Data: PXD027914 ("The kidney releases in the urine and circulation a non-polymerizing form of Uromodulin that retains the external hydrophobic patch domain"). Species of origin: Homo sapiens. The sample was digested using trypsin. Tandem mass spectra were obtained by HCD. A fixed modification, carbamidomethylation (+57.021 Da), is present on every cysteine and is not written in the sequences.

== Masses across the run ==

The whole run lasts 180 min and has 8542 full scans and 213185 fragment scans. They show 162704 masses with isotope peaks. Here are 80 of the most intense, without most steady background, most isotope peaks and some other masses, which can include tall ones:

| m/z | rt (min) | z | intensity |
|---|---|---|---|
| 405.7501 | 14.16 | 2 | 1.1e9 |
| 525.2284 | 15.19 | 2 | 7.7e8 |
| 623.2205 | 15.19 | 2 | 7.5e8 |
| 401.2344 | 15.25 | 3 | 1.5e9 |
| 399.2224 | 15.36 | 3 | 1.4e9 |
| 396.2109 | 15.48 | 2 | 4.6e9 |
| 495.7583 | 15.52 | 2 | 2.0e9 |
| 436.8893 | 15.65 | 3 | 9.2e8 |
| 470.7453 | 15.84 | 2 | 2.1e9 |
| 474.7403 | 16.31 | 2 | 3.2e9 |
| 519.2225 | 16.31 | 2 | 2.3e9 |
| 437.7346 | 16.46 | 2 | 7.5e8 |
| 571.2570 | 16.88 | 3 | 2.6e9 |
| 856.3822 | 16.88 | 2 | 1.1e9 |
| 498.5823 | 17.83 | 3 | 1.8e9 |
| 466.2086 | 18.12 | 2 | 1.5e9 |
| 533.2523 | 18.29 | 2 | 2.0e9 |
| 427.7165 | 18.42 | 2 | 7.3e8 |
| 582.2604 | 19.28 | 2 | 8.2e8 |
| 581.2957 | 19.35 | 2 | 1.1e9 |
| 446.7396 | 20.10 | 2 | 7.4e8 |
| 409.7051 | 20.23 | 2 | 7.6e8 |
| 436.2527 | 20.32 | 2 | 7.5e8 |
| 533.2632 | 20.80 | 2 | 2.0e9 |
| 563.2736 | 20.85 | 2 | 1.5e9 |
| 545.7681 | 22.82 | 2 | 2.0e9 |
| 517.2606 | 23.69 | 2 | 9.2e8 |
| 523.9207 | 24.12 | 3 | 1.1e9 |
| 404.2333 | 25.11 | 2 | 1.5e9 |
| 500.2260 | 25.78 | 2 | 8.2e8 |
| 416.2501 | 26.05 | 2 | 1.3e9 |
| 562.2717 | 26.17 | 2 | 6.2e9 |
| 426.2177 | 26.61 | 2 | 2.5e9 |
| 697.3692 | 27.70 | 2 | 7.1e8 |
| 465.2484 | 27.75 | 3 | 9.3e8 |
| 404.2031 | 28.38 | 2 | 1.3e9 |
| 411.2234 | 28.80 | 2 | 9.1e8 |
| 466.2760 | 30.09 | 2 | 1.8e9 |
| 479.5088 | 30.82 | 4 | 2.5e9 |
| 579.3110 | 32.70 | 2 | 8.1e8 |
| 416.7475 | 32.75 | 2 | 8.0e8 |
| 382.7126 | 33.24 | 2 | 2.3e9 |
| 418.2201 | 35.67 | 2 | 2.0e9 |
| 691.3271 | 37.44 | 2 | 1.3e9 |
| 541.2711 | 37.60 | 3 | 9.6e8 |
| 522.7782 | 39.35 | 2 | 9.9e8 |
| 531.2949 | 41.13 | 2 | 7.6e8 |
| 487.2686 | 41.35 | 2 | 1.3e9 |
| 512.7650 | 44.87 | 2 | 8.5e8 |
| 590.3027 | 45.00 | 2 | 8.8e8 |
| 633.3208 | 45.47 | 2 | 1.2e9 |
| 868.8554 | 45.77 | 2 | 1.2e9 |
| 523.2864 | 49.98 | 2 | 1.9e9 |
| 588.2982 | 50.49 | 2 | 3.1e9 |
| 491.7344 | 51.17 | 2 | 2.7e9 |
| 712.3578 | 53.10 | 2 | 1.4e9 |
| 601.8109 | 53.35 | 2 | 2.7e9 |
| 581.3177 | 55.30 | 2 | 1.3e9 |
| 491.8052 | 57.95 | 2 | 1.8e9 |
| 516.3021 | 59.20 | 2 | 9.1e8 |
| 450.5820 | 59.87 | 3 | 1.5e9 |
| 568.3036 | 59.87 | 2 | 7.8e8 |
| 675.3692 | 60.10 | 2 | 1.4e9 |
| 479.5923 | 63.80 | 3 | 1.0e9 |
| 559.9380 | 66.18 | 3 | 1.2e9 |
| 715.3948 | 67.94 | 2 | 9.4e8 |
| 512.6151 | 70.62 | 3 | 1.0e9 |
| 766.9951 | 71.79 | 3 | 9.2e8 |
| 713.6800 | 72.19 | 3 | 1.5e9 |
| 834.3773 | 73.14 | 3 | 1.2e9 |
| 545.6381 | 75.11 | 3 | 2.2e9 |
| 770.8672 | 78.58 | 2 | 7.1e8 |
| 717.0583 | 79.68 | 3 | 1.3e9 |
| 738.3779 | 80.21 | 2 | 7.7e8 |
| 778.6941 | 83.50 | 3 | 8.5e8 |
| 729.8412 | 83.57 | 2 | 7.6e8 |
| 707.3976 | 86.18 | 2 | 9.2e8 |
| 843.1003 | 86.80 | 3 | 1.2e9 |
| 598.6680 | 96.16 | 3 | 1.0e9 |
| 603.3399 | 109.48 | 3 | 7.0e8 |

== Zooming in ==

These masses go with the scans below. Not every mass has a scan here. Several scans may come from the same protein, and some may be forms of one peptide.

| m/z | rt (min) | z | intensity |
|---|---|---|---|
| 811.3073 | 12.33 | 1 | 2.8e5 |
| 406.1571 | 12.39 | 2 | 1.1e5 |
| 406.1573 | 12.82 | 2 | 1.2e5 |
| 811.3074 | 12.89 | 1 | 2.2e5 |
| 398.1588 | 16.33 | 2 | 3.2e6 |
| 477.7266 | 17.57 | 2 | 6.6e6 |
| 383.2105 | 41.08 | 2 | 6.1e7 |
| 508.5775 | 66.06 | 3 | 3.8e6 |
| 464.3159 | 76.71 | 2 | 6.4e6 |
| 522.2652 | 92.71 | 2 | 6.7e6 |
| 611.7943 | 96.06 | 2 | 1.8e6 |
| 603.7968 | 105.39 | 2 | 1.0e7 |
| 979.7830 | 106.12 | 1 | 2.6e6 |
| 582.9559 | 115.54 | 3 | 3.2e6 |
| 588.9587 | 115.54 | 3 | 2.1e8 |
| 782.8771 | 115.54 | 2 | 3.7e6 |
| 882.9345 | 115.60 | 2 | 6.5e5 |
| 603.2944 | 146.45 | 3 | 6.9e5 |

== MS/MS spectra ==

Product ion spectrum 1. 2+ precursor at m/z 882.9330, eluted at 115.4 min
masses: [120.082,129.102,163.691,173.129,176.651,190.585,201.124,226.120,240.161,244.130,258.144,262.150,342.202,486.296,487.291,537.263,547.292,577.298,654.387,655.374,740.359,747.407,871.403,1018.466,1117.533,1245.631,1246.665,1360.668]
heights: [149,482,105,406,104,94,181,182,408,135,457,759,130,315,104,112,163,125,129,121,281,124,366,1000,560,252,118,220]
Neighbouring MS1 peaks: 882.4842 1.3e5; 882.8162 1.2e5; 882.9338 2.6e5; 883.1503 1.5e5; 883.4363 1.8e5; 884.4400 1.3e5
Ranking:
#1 SLGFDKVFMYLSDSR [0.99]
Matched peaks: 120.082 F immonium | 173.129 a2 | 201.124 b2 | 244.130 internal DK | 258.144 b3 | 262.150 y2 | 577.298 y5 | 740.359 y6 | 747.407 b7 | 871.403 y7 | 1018.466 y8 | 1117.533 y9 | 1245.631 y10 | 1360.668 y11

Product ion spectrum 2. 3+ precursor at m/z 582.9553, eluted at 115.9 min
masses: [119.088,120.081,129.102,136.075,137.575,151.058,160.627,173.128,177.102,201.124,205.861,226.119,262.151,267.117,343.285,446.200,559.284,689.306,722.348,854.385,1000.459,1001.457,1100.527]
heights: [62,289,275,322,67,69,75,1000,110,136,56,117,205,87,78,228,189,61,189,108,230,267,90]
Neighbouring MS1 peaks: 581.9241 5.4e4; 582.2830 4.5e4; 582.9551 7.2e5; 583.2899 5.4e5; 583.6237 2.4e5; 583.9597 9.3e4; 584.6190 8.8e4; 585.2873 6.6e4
Ranking:
#1 SLGFDKVFMYLS(-18.01)DSR [0.20]
#2 SLGFDKVFMYLSD(-18.01)SR [0.15]
The site of the modification is ambiguous.
Matched peaks, taking the likeliest candidate: 120.081 F immonium | 136.075 Y immonium | 173.128 a2 | 201.124 b2 | 262.151 y2 | 446.200 y4 | 559.284 y5 | 722.348 y6 | 1000.459 y8 | 1001.457 y8 13C

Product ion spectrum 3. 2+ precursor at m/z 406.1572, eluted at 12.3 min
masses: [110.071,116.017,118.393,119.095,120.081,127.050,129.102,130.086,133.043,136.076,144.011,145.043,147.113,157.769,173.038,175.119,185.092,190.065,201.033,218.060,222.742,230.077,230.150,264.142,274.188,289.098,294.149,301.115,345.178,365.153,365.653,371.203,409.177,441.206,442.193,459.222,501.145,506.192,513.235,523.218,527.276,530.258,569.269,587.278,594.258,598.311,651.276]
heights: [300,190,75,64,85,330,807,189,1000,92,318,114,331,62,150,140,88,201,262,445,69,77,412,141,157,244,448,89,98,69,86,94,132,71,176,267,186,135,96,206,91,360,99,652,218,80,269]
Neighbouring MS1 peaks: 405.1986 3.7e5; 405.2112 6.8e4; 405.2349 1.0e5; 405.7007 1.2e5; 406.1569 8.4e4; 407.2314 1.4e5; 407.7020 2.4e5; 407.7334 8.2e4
Ranking:
#1 CGANDM(+15.99)K [0.99]
Matched peaks: 129.102 y1-H2O | 130.086 y1-NH3 | 133.043 a1 | 147.113 y1 | 190.065 a2 | 218.060 b2 | 230.150 y2-CH4SO | 289.098 b3 | 294.149 y2 | 301.115 internal AND | 345.178 y3-CH4SO | 409.177 y3 | 459.222 y4-CH4SO | 501.145 b5-NH3 | 506.192 y4-NH3 | 523.218 y4 | 530.258 y5-CH4SO | 587.278 y6-CH4SO | 594.258 y5 | 651.276 y6

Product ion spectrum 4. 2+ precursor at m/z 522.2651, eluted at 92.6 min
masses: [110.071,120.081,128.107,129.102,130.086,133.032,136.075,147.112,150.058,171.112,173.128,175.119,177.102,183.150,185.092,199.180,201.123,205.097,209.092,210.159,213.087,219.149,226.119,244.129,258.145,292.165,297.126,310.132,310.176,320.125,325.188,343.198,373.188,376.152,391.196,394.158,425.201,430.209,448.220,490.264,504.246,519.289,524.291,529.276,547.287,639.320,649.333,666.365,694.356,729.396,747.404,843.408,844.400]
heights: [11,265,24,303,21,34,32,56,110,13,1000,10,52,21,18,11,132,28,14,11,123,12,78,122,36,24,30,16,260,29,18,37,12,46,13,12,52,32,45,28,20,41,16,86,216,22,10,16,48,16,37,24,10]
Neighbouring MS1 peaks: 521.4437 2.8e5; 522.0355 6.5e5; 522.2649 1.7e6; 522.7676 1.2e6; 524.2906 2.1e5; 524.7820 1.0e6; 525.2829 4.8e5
Relative to scan 1, this peptide measures about 721.34 Da lighter. The peaks in common include that scan's b2, b3 and b7. Shifted by that mass: that scan's y8 to 297.126 (y2 here), y10 to 524.291 (y4 here), y11 to 639.320 (y5 here).
Ranking:
#1 SLGFDKVFM [0.80]
Matched peaks: 120.081 F immonium | 150.058 y1 | 171.112 internal LG | 173.128 a2 | 177.102 internal GF-CO | 201.123 b2 | 205.097 internal GF | 244.129 internal DK | 258.145 b3 | 297.126 y2 | 320.125 internal GFD | 343.198 internal DKV | 391.196 internal FDK | 448.220 internal GFDK | 490.264 internal FDKV | 524.291 y4 | 639.320 y5 | 729.396 b7-H2O | 747.404 b7 | 843.408 y7

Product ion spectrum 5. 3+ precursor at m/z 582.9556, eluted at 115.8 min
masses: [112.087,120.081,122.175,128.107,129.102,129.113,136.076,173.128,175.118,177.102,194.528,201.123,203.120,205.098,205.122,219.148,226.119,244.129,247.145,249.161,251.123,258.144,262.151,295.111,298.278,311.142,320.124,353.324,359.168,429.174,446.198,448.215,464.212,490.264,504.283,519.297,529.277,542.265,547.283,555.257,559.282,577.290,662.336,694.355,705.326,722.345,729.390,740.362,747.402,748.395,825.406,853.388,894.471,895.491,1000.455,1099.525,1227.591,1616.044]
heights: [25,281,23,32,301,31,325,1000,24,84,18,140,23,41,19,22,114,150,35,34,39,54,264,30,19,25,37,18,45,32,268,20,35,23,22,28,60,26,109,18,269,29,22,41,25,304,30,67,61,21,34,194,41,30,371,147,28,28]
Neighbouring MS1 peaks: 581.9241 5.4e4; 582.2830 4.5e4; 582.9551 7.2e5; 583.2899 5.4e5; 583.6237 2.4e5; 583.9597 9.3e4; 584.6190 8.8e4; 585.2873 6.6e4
Ranking: unknown

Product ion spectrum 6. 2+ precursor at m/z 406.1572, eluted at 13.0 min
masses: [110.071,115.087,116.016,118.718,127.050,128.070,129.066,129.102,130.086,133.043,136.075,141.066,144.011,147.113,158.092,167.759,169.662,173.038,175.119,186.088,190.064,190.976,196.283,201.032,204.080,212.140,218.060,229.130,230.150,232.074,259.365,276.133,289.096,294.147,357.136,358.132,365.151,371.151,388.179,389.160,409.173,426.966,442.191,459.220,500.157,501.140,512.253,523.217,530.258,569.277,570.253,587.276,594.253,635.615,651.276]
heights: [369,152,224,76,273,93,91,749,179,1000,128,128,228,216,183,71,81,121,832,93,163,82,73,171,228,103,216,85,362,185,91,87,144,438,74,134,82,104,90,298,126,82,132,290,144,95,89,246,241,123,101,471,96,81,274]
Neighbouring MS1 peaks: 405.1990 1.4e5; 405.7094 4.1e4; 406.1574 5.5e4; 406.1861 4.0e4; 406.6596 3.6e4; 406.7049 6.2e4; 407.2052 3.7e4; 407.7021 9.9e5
Same precursor as scan 3. Recurring here: scan 3's b2, b3, y1, y2, y3, y4, y5 and y6.
Ranking:
#1 CGANDM(+15.99)K [0.99]
Matched peaks: 129.102 y1-H2O | 130.086 y1-NH3 | 133.043 a1 | 147.113 y1 | 190.064 a2 | 218.060 b2 | 230.150 y2-CH4SO | 289.096 b3 | 294.147 y2 | 409.173 y3 | 459.220 y4-CH4SO | 500.157 b5-H2O | 501.140 b5-NH3 | 523.217 y4 | 530.258 y5-CH4SO | 587.276 y6-CH4SO | 594.253 y5 | 651.276 y6

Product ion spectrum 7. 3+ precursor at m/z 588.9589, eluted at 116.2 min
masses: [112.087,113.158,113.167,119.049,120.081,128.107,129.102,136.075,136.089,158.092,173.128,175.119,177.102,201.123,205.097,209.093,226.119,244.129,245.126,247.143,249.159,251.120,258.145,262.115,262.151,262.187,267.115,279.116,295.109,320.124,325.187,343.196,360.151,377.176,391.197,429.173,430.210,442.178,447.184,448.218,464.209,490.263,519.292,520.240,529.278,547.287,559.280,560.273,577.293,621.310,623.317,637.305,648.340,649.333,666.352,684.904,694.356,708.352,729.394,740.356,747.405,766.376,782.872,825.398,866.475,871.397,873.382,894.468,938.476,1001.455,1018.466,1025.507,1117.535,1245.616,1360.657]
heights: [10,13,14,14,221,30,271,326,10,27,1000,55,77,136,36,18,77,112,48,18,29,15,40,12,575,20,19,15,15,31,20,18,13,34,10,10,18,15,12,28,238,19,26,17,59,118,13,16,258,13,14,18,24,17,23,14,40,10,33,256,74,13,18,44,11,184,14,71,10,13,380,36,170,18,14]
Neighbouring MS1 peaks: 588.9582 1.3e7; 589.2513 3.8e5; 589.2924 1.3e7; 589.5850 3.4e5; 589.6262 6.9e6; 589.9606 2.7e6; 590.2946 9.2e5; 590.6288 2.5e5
The same neutral mass as scan 1, in a different charge state. Recurring here: that scan's y2, y5, y6, y7, y8, y9, y10 and y11.
Ranking:
#1 SLGFDKVFMYLSDSR [0.99]
Matched peaks: 112.087 R-NH3 immonium | 120.081 F immonium | 136.075 Y immonium | 158.092 y1-NH3 | 173.128 a2 | 175.119 y1 | 177.102 internal GF-CO | 201.123 b2 | 205.097 internal GF | 244.129 internal DK | 245.126 y2-NH3 | 247.143 internal VF | 251.120 internal FM-CO | 258.145 b3 | 262.151 y2 | 267.115 internal MY-CO | 279.116 internal FM | 295.109 internal MY | 320.124 internal GFD | 343.196 internal DKV | 360.151 y3-NH3 | 377.176 y3 | 391.197 internal FDK | 442.178 internal FMY | 447.184 y4-NH3 | 448.218 internal GFDK | 464.209 y4 | 490.263 internal FDKV | 520.240 b5 | 577.293 y5 | 623.317 y10++ | 648.340 b6 | 729.394 b7-H2O | 740.356 y6 | 747.405 b7 | 782.872 y13++ | 866.475 a8 | 871.397 y7 | 894.468 b8 | 1018.466 y8 | 1025.507 b9 | 1117.535 y9 | 1245.616 y10 | 1360.657 y11

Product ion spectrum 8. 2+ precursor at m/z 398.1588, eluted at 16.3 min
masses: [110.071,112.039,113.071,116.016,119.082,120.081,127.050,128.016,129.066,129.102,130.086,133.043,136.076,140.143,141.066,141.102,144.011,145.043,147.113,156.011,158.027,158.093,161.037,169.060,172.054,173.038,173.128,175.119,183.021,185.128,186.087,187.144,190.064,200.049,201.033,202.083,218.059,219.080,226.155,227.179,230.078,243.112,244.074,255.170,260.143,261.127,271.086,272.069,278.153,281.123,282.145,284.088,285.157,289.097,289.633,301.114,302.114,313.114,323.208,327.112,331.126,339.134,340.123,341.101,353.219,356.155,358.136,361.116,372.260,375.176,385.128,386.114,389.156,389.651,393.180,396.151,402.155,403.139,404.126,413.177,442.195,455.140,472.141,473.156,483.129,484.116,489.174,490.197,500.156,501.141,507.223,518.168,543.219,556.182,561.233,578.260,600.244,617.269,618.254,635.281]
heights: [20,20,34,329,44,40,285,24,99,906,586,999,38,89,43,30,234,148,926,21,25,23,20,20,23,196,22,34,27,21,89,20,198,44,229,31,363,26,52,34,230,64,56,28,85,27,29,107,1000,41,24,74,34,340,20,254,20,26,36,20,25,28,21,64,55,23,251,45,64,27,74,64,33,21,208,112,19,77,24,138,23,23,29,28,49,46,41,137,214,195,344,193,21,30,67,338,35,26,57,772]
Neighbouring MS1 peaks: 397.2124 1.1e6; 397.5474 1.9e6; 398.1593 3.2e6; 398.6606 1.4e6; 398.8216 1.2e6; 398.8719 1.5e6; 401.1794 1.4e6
Relative to scan 3, the neutral mass is about 16.00 Da lighter. Shared peaks include scan 3's b2, b3 and y1. Moved by the same mass: that scan's y2 to 278.153, y3 to 393.180, y4 to 507.223, y5 to 578.260, y6 to 635.281.
Ranking:
#1 CGANDMK [0.99]
Matched peaks: 129.066 internal GA | 129.102 y1-H2O | 130.086 y1-NH3 | 133.043 a1 | 147.113 y1 | 158.093 internal AN-CO | 186.087 internal AN | 190.064 a2 | 200.049 b2-H2O | 202.083 internal ND-CO | 218.059 b2 | 230.078 internal ND | 260.143 y2-H2O | 261.127 y2-NH3 | 271.086 b3-H2O | 278.153 y2 | 281.123 y5-NH3++ | 289.097 b3 | 289.633 y5++ | 301.114 internal AND | 358.136 internal GAND | 361.116 internal NDM | 385.128 b4-H2O | 386.114 b4-NH3 | 389.156 precursor-H2O++ | 389.651 precursor-NH3++ | 393.180 y3 | 403.139 b4 | 490.197 y4-NH3 | 500.156 b5-H2O | 501.141 b5-NH3 | 507.223 y4 | 518.168 b5 | 561.233 y5-NH3 | 578.260 y5 | 617.269 y6-H2O | 618.254 y6-NH3 | 635.281 y6

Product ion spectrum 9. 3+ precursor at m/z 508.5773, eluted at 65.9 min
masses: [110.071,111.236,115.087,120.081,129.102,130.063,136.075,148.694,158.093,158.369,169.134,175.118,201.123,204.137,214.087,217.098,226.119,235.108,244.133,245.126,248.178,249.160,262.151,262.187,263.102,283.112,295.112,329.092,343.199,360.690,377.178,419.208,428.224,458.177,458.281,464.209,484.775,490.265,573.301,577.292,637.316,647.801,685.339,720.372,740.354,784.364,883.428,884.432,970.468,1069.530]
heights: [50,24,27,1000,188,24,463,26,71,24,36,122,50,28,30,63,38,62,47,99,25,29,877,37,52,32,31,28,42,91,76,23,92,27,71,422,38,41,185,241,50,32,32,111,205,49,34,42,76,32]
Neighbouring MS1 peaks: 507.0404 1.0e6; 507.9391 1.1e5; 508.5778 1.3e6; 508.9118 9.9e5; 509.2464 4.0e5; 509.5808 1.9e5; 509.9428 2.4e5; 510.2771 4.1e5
Compared with scan 1, this peptide measures about 241.14 Da lighter. The peaks in common include scan 1's y2, y5 and y6.
Ranking:
#1 FDKVFM(+15.99)YLSDSR [0.99]
Matched peaks: 120.081 F immonium | 136.075 Y immonium | 158.093 y1-NH3 | 175.118 y1 | 201.123 internal LS | 235.108 a2 | 245.126 y2-NH3 | 262.151 y2 | 263.102 b2 | 295.112 internal FM(+15.99) | 343.199 internal DKV | 377.178 y3 | 464.209 y4 | 490.265 b4 | 577.292 y5 | 720.372 b6-CH4SO | 740.354 y6 | 784.364 b6 | 883.428 b7-CH4SO | 1069.530 y9-CH4SO

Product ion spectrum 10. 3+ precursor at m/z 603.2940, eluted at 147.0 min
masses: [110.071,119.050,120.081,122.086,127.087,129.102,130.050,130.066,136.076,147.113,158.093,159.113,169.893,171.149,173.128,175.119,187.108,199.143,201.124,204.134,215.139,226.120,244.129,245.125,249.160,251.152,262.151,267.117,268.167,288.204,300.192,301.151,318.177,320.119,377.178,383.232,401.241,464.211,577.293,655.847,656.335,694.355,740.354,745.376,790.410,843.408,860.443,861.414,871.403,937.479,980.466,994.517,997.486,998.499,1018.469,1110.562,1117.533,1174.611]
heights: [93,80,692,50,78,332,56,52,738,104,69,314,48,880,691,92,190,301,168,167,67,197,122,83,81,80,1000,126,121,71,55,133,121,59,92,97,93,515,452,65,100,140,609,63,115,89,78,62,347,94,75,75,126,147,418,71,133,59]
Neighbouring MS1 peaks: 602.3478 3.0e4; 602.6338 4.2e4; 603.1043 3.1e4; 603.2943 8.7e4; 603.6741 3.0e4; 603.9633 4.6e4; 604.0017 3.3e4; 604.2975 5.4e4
Compared with scan 7, the neutral mass is about 43.01 Da heavier. The peaks in common include that scan's y2, y3, y4, y5, y6, y7, y8 and y9. Moved by the same mass: that scan's b2 to 244.129, b3 to 301.151, b7 to 790.410, b8 to 937.479.
Ranking:
#1 (+43.01)-SLGFDKVFMYLSDSR [0.90]
Matched peaks: 120.081 F immonium | 136.076 Y immonium | 158.093 y1-NH3 | 173.128 internal LS-CO | 175.119 y1 | 201.124 internal LS | 226.120 b2-H2O | 244.129 b2 | 245.125 y2-NH3 | 262.151 y2 | 301.151 b3 | 377.178 y3 | 464.211 y4 | 577.293 y5 | 740.354 y6 | 790.410 b7 | 871.403 y7 | 937.479 b8 | 1018.469 y8 | 1117.533 y9

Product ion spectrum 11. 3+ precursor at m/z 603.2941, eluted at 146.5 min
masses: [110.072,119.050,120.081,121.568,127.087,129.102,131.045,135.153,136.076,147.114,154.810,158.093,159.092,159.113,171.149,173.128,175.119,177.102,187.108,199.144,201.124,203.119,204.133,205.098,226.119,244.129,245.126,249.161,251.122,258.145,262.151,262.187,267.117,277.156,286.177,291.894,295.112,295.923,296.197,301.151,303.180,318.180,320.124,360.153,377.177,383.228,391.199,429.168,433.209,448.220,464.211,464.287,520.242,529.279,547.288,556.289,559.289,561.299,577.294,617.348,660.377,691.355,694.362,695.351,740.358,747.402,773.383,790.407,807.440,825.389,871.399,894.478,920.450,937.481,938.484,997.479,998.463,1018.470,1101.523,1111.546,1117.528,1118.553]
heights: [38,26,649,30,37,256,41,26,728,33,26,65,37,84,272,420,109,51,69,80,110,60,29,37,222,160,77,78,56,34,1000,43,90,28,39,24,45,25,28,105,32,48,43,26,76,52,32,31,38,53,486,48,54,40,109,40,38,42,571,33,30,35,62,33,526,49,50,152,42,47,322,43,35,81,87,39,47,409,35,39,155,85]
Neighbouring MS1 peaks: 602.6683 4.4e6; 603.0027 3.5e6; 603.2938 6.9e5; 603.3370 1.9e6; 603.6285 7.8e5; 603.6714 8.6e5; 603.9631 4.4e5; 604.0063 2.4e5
Same precursor as scan 10. Shared peaks include scan 10's y2, y3, y4, y5, y6, y7, y8 and y9.
Ranking:
#1 (+43.01)-SLGFDKVFMYLSDSR [0.90]
Matched peaks: 120.081 F immonium | 131.045 b1 | 136.076 Y immonium | 158.093 y1-NH3 | 173.128 internal LS-CO | 175.119 y1 | 177.102 internal GF-CO | 201.124 internal LS | 205.098 internal GF | 226.119 b2-H2O | 244.129 b2 | 245.126 y2-NH3 | 249.161 internal YL-CO | 262.151 y2 | 267.117 internal MY-CO | 277.156 internal YL | 295.112 internal MY | 301.151 b3 | 318.180 internal LGF | 320.124 internal GFD | 360.153 y3-NH3 | 377.177 y3 | 391.199 internal FDK | 433.209 internal LGFD | 448.220 b4 | 464.211 y4 | 559.289 y5-H2O | 577.294 y5 | 740.358 y6 | 773.383 b7-NH3 | 790.407 b7 | 871.399 y7 | 920.450 b8-NH3 | 937.481 b8 | 938.484 b8 13C | 1018.470 y8 | 1117.528 y9

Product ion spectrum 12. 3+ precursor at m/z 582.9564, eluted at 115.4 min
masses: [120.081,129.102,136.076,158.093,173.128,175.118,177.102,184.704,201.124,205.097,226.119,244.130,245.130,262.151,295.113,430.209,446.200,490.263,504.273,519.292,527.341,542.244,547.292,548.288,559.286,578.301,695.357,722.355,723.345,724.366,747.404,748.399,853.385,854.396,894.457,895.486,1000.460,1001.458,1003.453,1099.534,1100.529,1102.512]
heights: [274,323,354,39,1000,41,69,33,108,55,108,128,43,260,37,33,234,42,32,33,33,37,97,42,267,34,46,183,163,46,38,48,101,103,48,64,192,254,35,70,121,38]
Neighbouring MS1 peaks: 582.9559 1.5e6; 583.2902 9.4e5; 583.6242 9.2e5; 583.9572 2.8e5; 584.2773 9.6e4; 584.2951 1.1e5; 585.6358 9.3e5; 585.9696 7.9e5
Ranking:
#1 SLGFDKVFMYLS(-18.01)DSR [0.50]
#2 SLGFDKVFMYLSD(-18.01)SR [0.40]
The site of the modification is ambiguous.
Matched peaks, taking the likeliest candidate: 120.081 F immonium | 136.076 Y immonium | 158.093 y1-NH3 | 173.128 a2 | 175.118 y1 | 177.102 internal GF-CO | 201.124 b2 | 205.097 internal GF | 244.130 internal DK | 262.151 y2 | 295.113 internal MY | 446.200 y4 | 490.263 internal FDKV | 559.286 y5 | 722.355 y6 | 747.404 b7 | 853.385 y7 | 894.457 b8 | 1000.460 y8 | 1099.534 y9

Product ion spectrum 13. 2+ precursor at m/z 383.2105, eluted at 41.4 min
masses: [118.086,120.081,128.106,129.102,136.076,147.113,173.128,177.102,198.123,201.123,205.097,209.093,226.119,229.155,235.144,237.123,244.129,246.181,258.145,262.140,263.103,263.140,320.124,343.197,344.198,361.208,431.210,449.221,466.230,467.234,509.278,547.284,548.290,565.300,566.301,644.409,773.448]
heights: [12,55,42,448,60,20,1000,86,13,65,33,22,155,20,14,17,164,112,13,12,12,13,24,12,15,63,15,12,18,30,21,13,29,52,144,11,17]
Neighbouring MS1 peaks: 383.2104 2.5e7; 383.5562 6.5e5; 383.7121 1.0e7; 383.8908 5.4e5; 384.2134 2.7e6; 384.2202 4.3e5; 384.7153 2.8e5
Relative to scan 1, this peptide measures about 999.44 Da lighter. Recurring here: scan 1's b2 and b3. Shifted by that mass: scan 1's y9 to 118.086 (y1 here), y10 to 246.181 (y2 here).
Ranking:
#1 SLGFDKV [0.95]
Matched peaks: 118.086 y1 | 120.081 F immonium | 173.128 a2 | 177.102 internal GF-CO | 201.123 b2 | 205.097 internal GF | 229.155 y2-NH3 | 244.129 internal DK | 246.181 y2 | 258.145 b3 | 263.103 internal FD | 320.124 internal GFD | 343.197 y3-H2O | 361.208 y3 | 547.284 y5-H2O | 565.300 y5

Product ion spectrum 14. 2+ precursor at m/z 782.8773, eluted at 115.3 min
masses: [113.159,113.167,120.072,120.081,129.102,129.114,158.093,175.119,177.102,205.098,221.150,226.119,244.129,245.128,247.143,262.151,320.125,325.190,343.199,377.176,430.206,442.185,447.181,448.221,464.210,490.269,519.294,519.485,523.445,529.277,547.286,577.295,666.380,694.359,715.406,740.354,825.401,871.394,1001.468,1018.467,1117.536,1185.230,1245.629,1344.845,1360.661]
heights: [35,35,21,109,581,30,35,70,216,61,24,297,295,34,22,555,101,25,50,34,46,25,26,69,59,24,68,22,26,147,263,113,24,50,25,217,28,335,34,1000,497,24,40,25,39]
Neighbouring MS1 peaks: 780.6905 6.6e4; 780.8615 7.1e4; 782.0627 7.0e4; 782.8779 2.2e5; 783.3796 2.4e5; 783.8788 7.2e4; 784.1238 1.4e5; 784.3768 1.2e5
Compared with scan 1, this peptide measures about 200.11 Da lighter. The peaks in common include scan 1's y2, y5, y6, y7, y8, y9, y10 and y11. Moved by the same mass: scan 1's b7 to 547.286 (b5 here).
Ranking:
#1 GFDKVFMYLSDSR [0.99]
Matched peaks: 120.081 F immonium | 129.114 R immonium | 158.093 y1-NH3 | 175.119 y1 | 177.102 a2 | 205.098 b2 | 244.129 internal DK | 245.128 y2-NH3 | 247.143 internal VF | 262.151 y2 | 320.125 b3 | 343.199 internal DKV | 377.176 y3 | 430.206 b4-H2O | 447.181 y4-NH3 | 448.221 b4 | 464.210 y4 | 490.269 internal FDKV | 519.294 a5 | 529.277 b5-H2O | 547.286 b5 | 577.295 y5 | 694.359 b6 | 740.354 y6 | 825.401 b7 | 871.394 y7 | 1018.467 y8 | 1117.536 y9 | 1245.629 y10 | 1360.661 y11

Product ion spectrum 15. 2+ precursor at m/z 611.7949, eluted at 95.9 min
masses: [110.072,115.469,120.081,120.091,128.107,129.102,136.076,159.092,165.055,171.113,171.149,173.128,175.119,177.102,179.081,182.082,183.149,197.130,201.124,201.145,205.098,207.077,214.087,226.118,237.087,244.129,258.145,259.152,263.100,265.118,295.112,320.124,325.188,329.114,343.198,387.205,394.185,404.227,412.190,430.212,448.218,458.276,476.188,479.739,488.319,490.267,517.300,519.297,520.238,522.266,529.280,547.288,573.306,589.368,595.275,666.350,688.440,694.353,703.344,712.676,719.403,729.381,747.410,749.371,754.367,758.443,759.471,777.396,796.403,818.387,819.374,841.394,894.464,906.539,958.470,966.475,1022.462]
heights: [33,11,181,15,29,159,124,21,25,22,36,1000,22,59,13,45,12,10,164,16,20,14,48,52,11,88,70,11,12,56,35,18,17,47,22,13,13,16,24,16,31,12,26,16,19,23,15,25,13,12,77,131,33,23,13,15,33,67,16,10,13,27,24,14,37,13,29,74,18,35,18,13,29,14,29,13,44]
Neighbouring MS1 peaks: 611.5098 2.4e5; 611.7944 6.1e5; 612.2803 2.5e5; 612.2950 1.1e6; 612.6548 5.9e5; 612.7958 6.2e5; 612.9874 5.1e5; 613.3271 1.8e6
Relative to scan 13, the neutral mass is about 457.17 Da heavier. Shared peaks include scan 13's b2 and b3. Moved by the same mass: that scan's y2 to 703.344 (y5 here), y3 to 818.387 (y6 here), y5 to 1022.462 (y8 here).
Ranking:
#1 SLGFDKVFM(+15.99)Y [0.99]
Matched peaks: 120.081 F immonium | 136.076 Y immonium | 171.113 internal LG | 173.128 a2 | 177.102 internal GF-CO | 182.082 y1 | 201.124 b2 | 205.098 internal GF | 244.129 internal DK | 258.145 b3 | 263.100 internal FD | 265.118 y2-CH4SO | 295.112 internal FM(+15.99) | 320.124 internal GFD | 329.114 y2 | 343.198 internal DKV | 387.205 b4-H2O | 412.190 y3-CH4SO | 448.218 internal GFDK | 476.188 y3 | 490.267 internal FDKV | 520.238 b5 | 703.344 y5 | 729.381 b7-H2O | 747.410 b7 | 818.387 y6 | 894.464 b8 | 958.470 y8-CH4SO | 1022.462 y8

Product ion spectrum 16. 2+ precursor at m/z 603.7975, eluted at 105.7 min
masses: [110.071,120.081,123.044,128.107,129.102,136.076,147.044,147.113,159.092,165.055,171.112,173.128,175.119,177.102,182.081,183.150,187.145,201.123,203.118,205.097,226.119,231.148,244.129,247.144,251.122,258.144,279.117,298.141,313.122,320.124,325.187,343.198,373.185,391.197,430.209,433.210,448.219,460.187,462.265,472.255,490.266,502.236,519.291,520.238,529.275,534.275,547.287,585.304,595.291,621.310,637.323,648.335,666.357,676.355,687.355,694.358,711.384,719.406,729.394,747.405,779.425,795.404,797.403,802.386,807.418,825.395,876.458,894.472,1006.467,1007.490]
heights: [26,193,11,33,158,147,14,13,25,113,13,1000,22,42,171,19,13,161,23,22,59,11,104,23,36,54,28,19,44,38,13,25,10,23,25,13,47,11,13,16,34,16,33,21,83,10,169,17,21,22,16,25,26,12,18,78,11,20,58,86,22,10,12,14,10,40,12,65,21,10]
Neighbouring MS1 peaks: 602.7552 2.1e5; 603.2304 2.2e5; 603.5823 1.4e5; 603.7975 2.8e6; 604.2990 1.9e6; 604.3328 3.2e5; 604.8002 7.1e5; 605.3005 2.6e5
Relative to scan 15, this peptide measures about 15.99 Da lighter. Shared peaks include scan 15's b2, b3, b5, b7, b8 and y1. Moved by the same mass: scan 15's y2 to 313.122, y3 to 460.187, y5 to 687.355, y6 to 802.386, y8 to 1006.467.
Ranking:
#1 SLGFDKVFMY [0.99]
Matched peaks: 120.081 F immonium | 136.076 Y immonium | 171.112 internal LG | 173.128 a2 | 177.102 internal GF-CO | 182.081 y1 | 201.123 b2 | 205.097 internal GF | 244.129 internal DK | 247.144 internal VF | 251.122 internal FM-CO | 258.144 b3 | 279.117 internal FM | 313.122 y2 | 320.124 internal GFD | 343.198 internal DKV | 391.197 internal FDK | 433.210 internal LGFD | 448.219 internal GFDK | 460.187 y3 | 490.266 internal FDKV | 520.238 b5 | 648.335 b6 | 687.355 y5 | 719.406 a7 | 729.394 b7-H2O | 747.405 b7 | 802.386 y6 | 876.458 b8-H2O | 894.472 b8 | 1006.467 y8

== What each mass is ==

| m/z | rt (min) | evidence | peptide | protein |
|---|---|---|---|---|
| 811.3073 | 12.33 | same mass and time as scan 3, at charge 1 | CGANDM(+15.99)K | UMOD |
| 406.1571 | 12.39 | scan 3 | CGANDM(+15.99)K | UMOD |
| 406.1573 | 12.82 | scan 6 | CGANDM(+15.99)K | UMOD |
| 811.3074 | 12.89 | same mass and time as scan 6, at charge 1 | CGANDM(+15.99)K | UMOD |
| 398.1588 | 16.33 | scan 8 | CGANDMK | UMOD |
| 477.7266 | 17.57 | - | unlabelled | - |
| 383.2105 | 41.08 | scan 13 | SLGFDKV | UMOD |
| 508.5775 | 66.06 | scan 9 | FDKVFM(+15.99)YLSDSR | UMOD |
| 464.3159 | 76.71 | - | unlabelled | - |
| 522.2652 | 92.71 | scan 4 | SLGFDKVFM (uncertain) | UMOD, if the peptide is right |
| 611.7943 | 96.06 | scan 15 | SLGFDKVFM(+15.99)Y | UMOD |
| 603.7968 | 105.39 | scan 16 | SLGFDKVFMY | UMOD |
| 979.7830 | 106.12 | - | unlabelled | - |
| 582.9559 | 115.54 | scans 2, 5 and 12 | SLGFDKVFMYLS(-18.01)DSR (site uncertain) | UMOD |
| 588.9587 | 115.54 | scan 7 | SLGFDKVFMYLSDSR | UMOD |
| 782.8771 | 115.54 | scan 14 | GFDKVFMYLSDSR | UMOD |
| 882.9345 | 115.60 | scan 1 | SLGFDKVFMYLSDSR | UMOD |
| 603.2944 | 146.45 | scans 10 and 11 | (+43.01)-SLGFDKVFMYLSDSR | UMOD |

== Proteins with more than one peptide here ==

- Scans 1, 3, 6, 7, 8, 9, 10, 11, 12, 13, 14, 15 and 16: 6 peptides of Uromodulin (UMOD, P07911). These scans cover residues 335-341 and 351-365 of its 640 residues. Scans 2 and 4 may belong here too.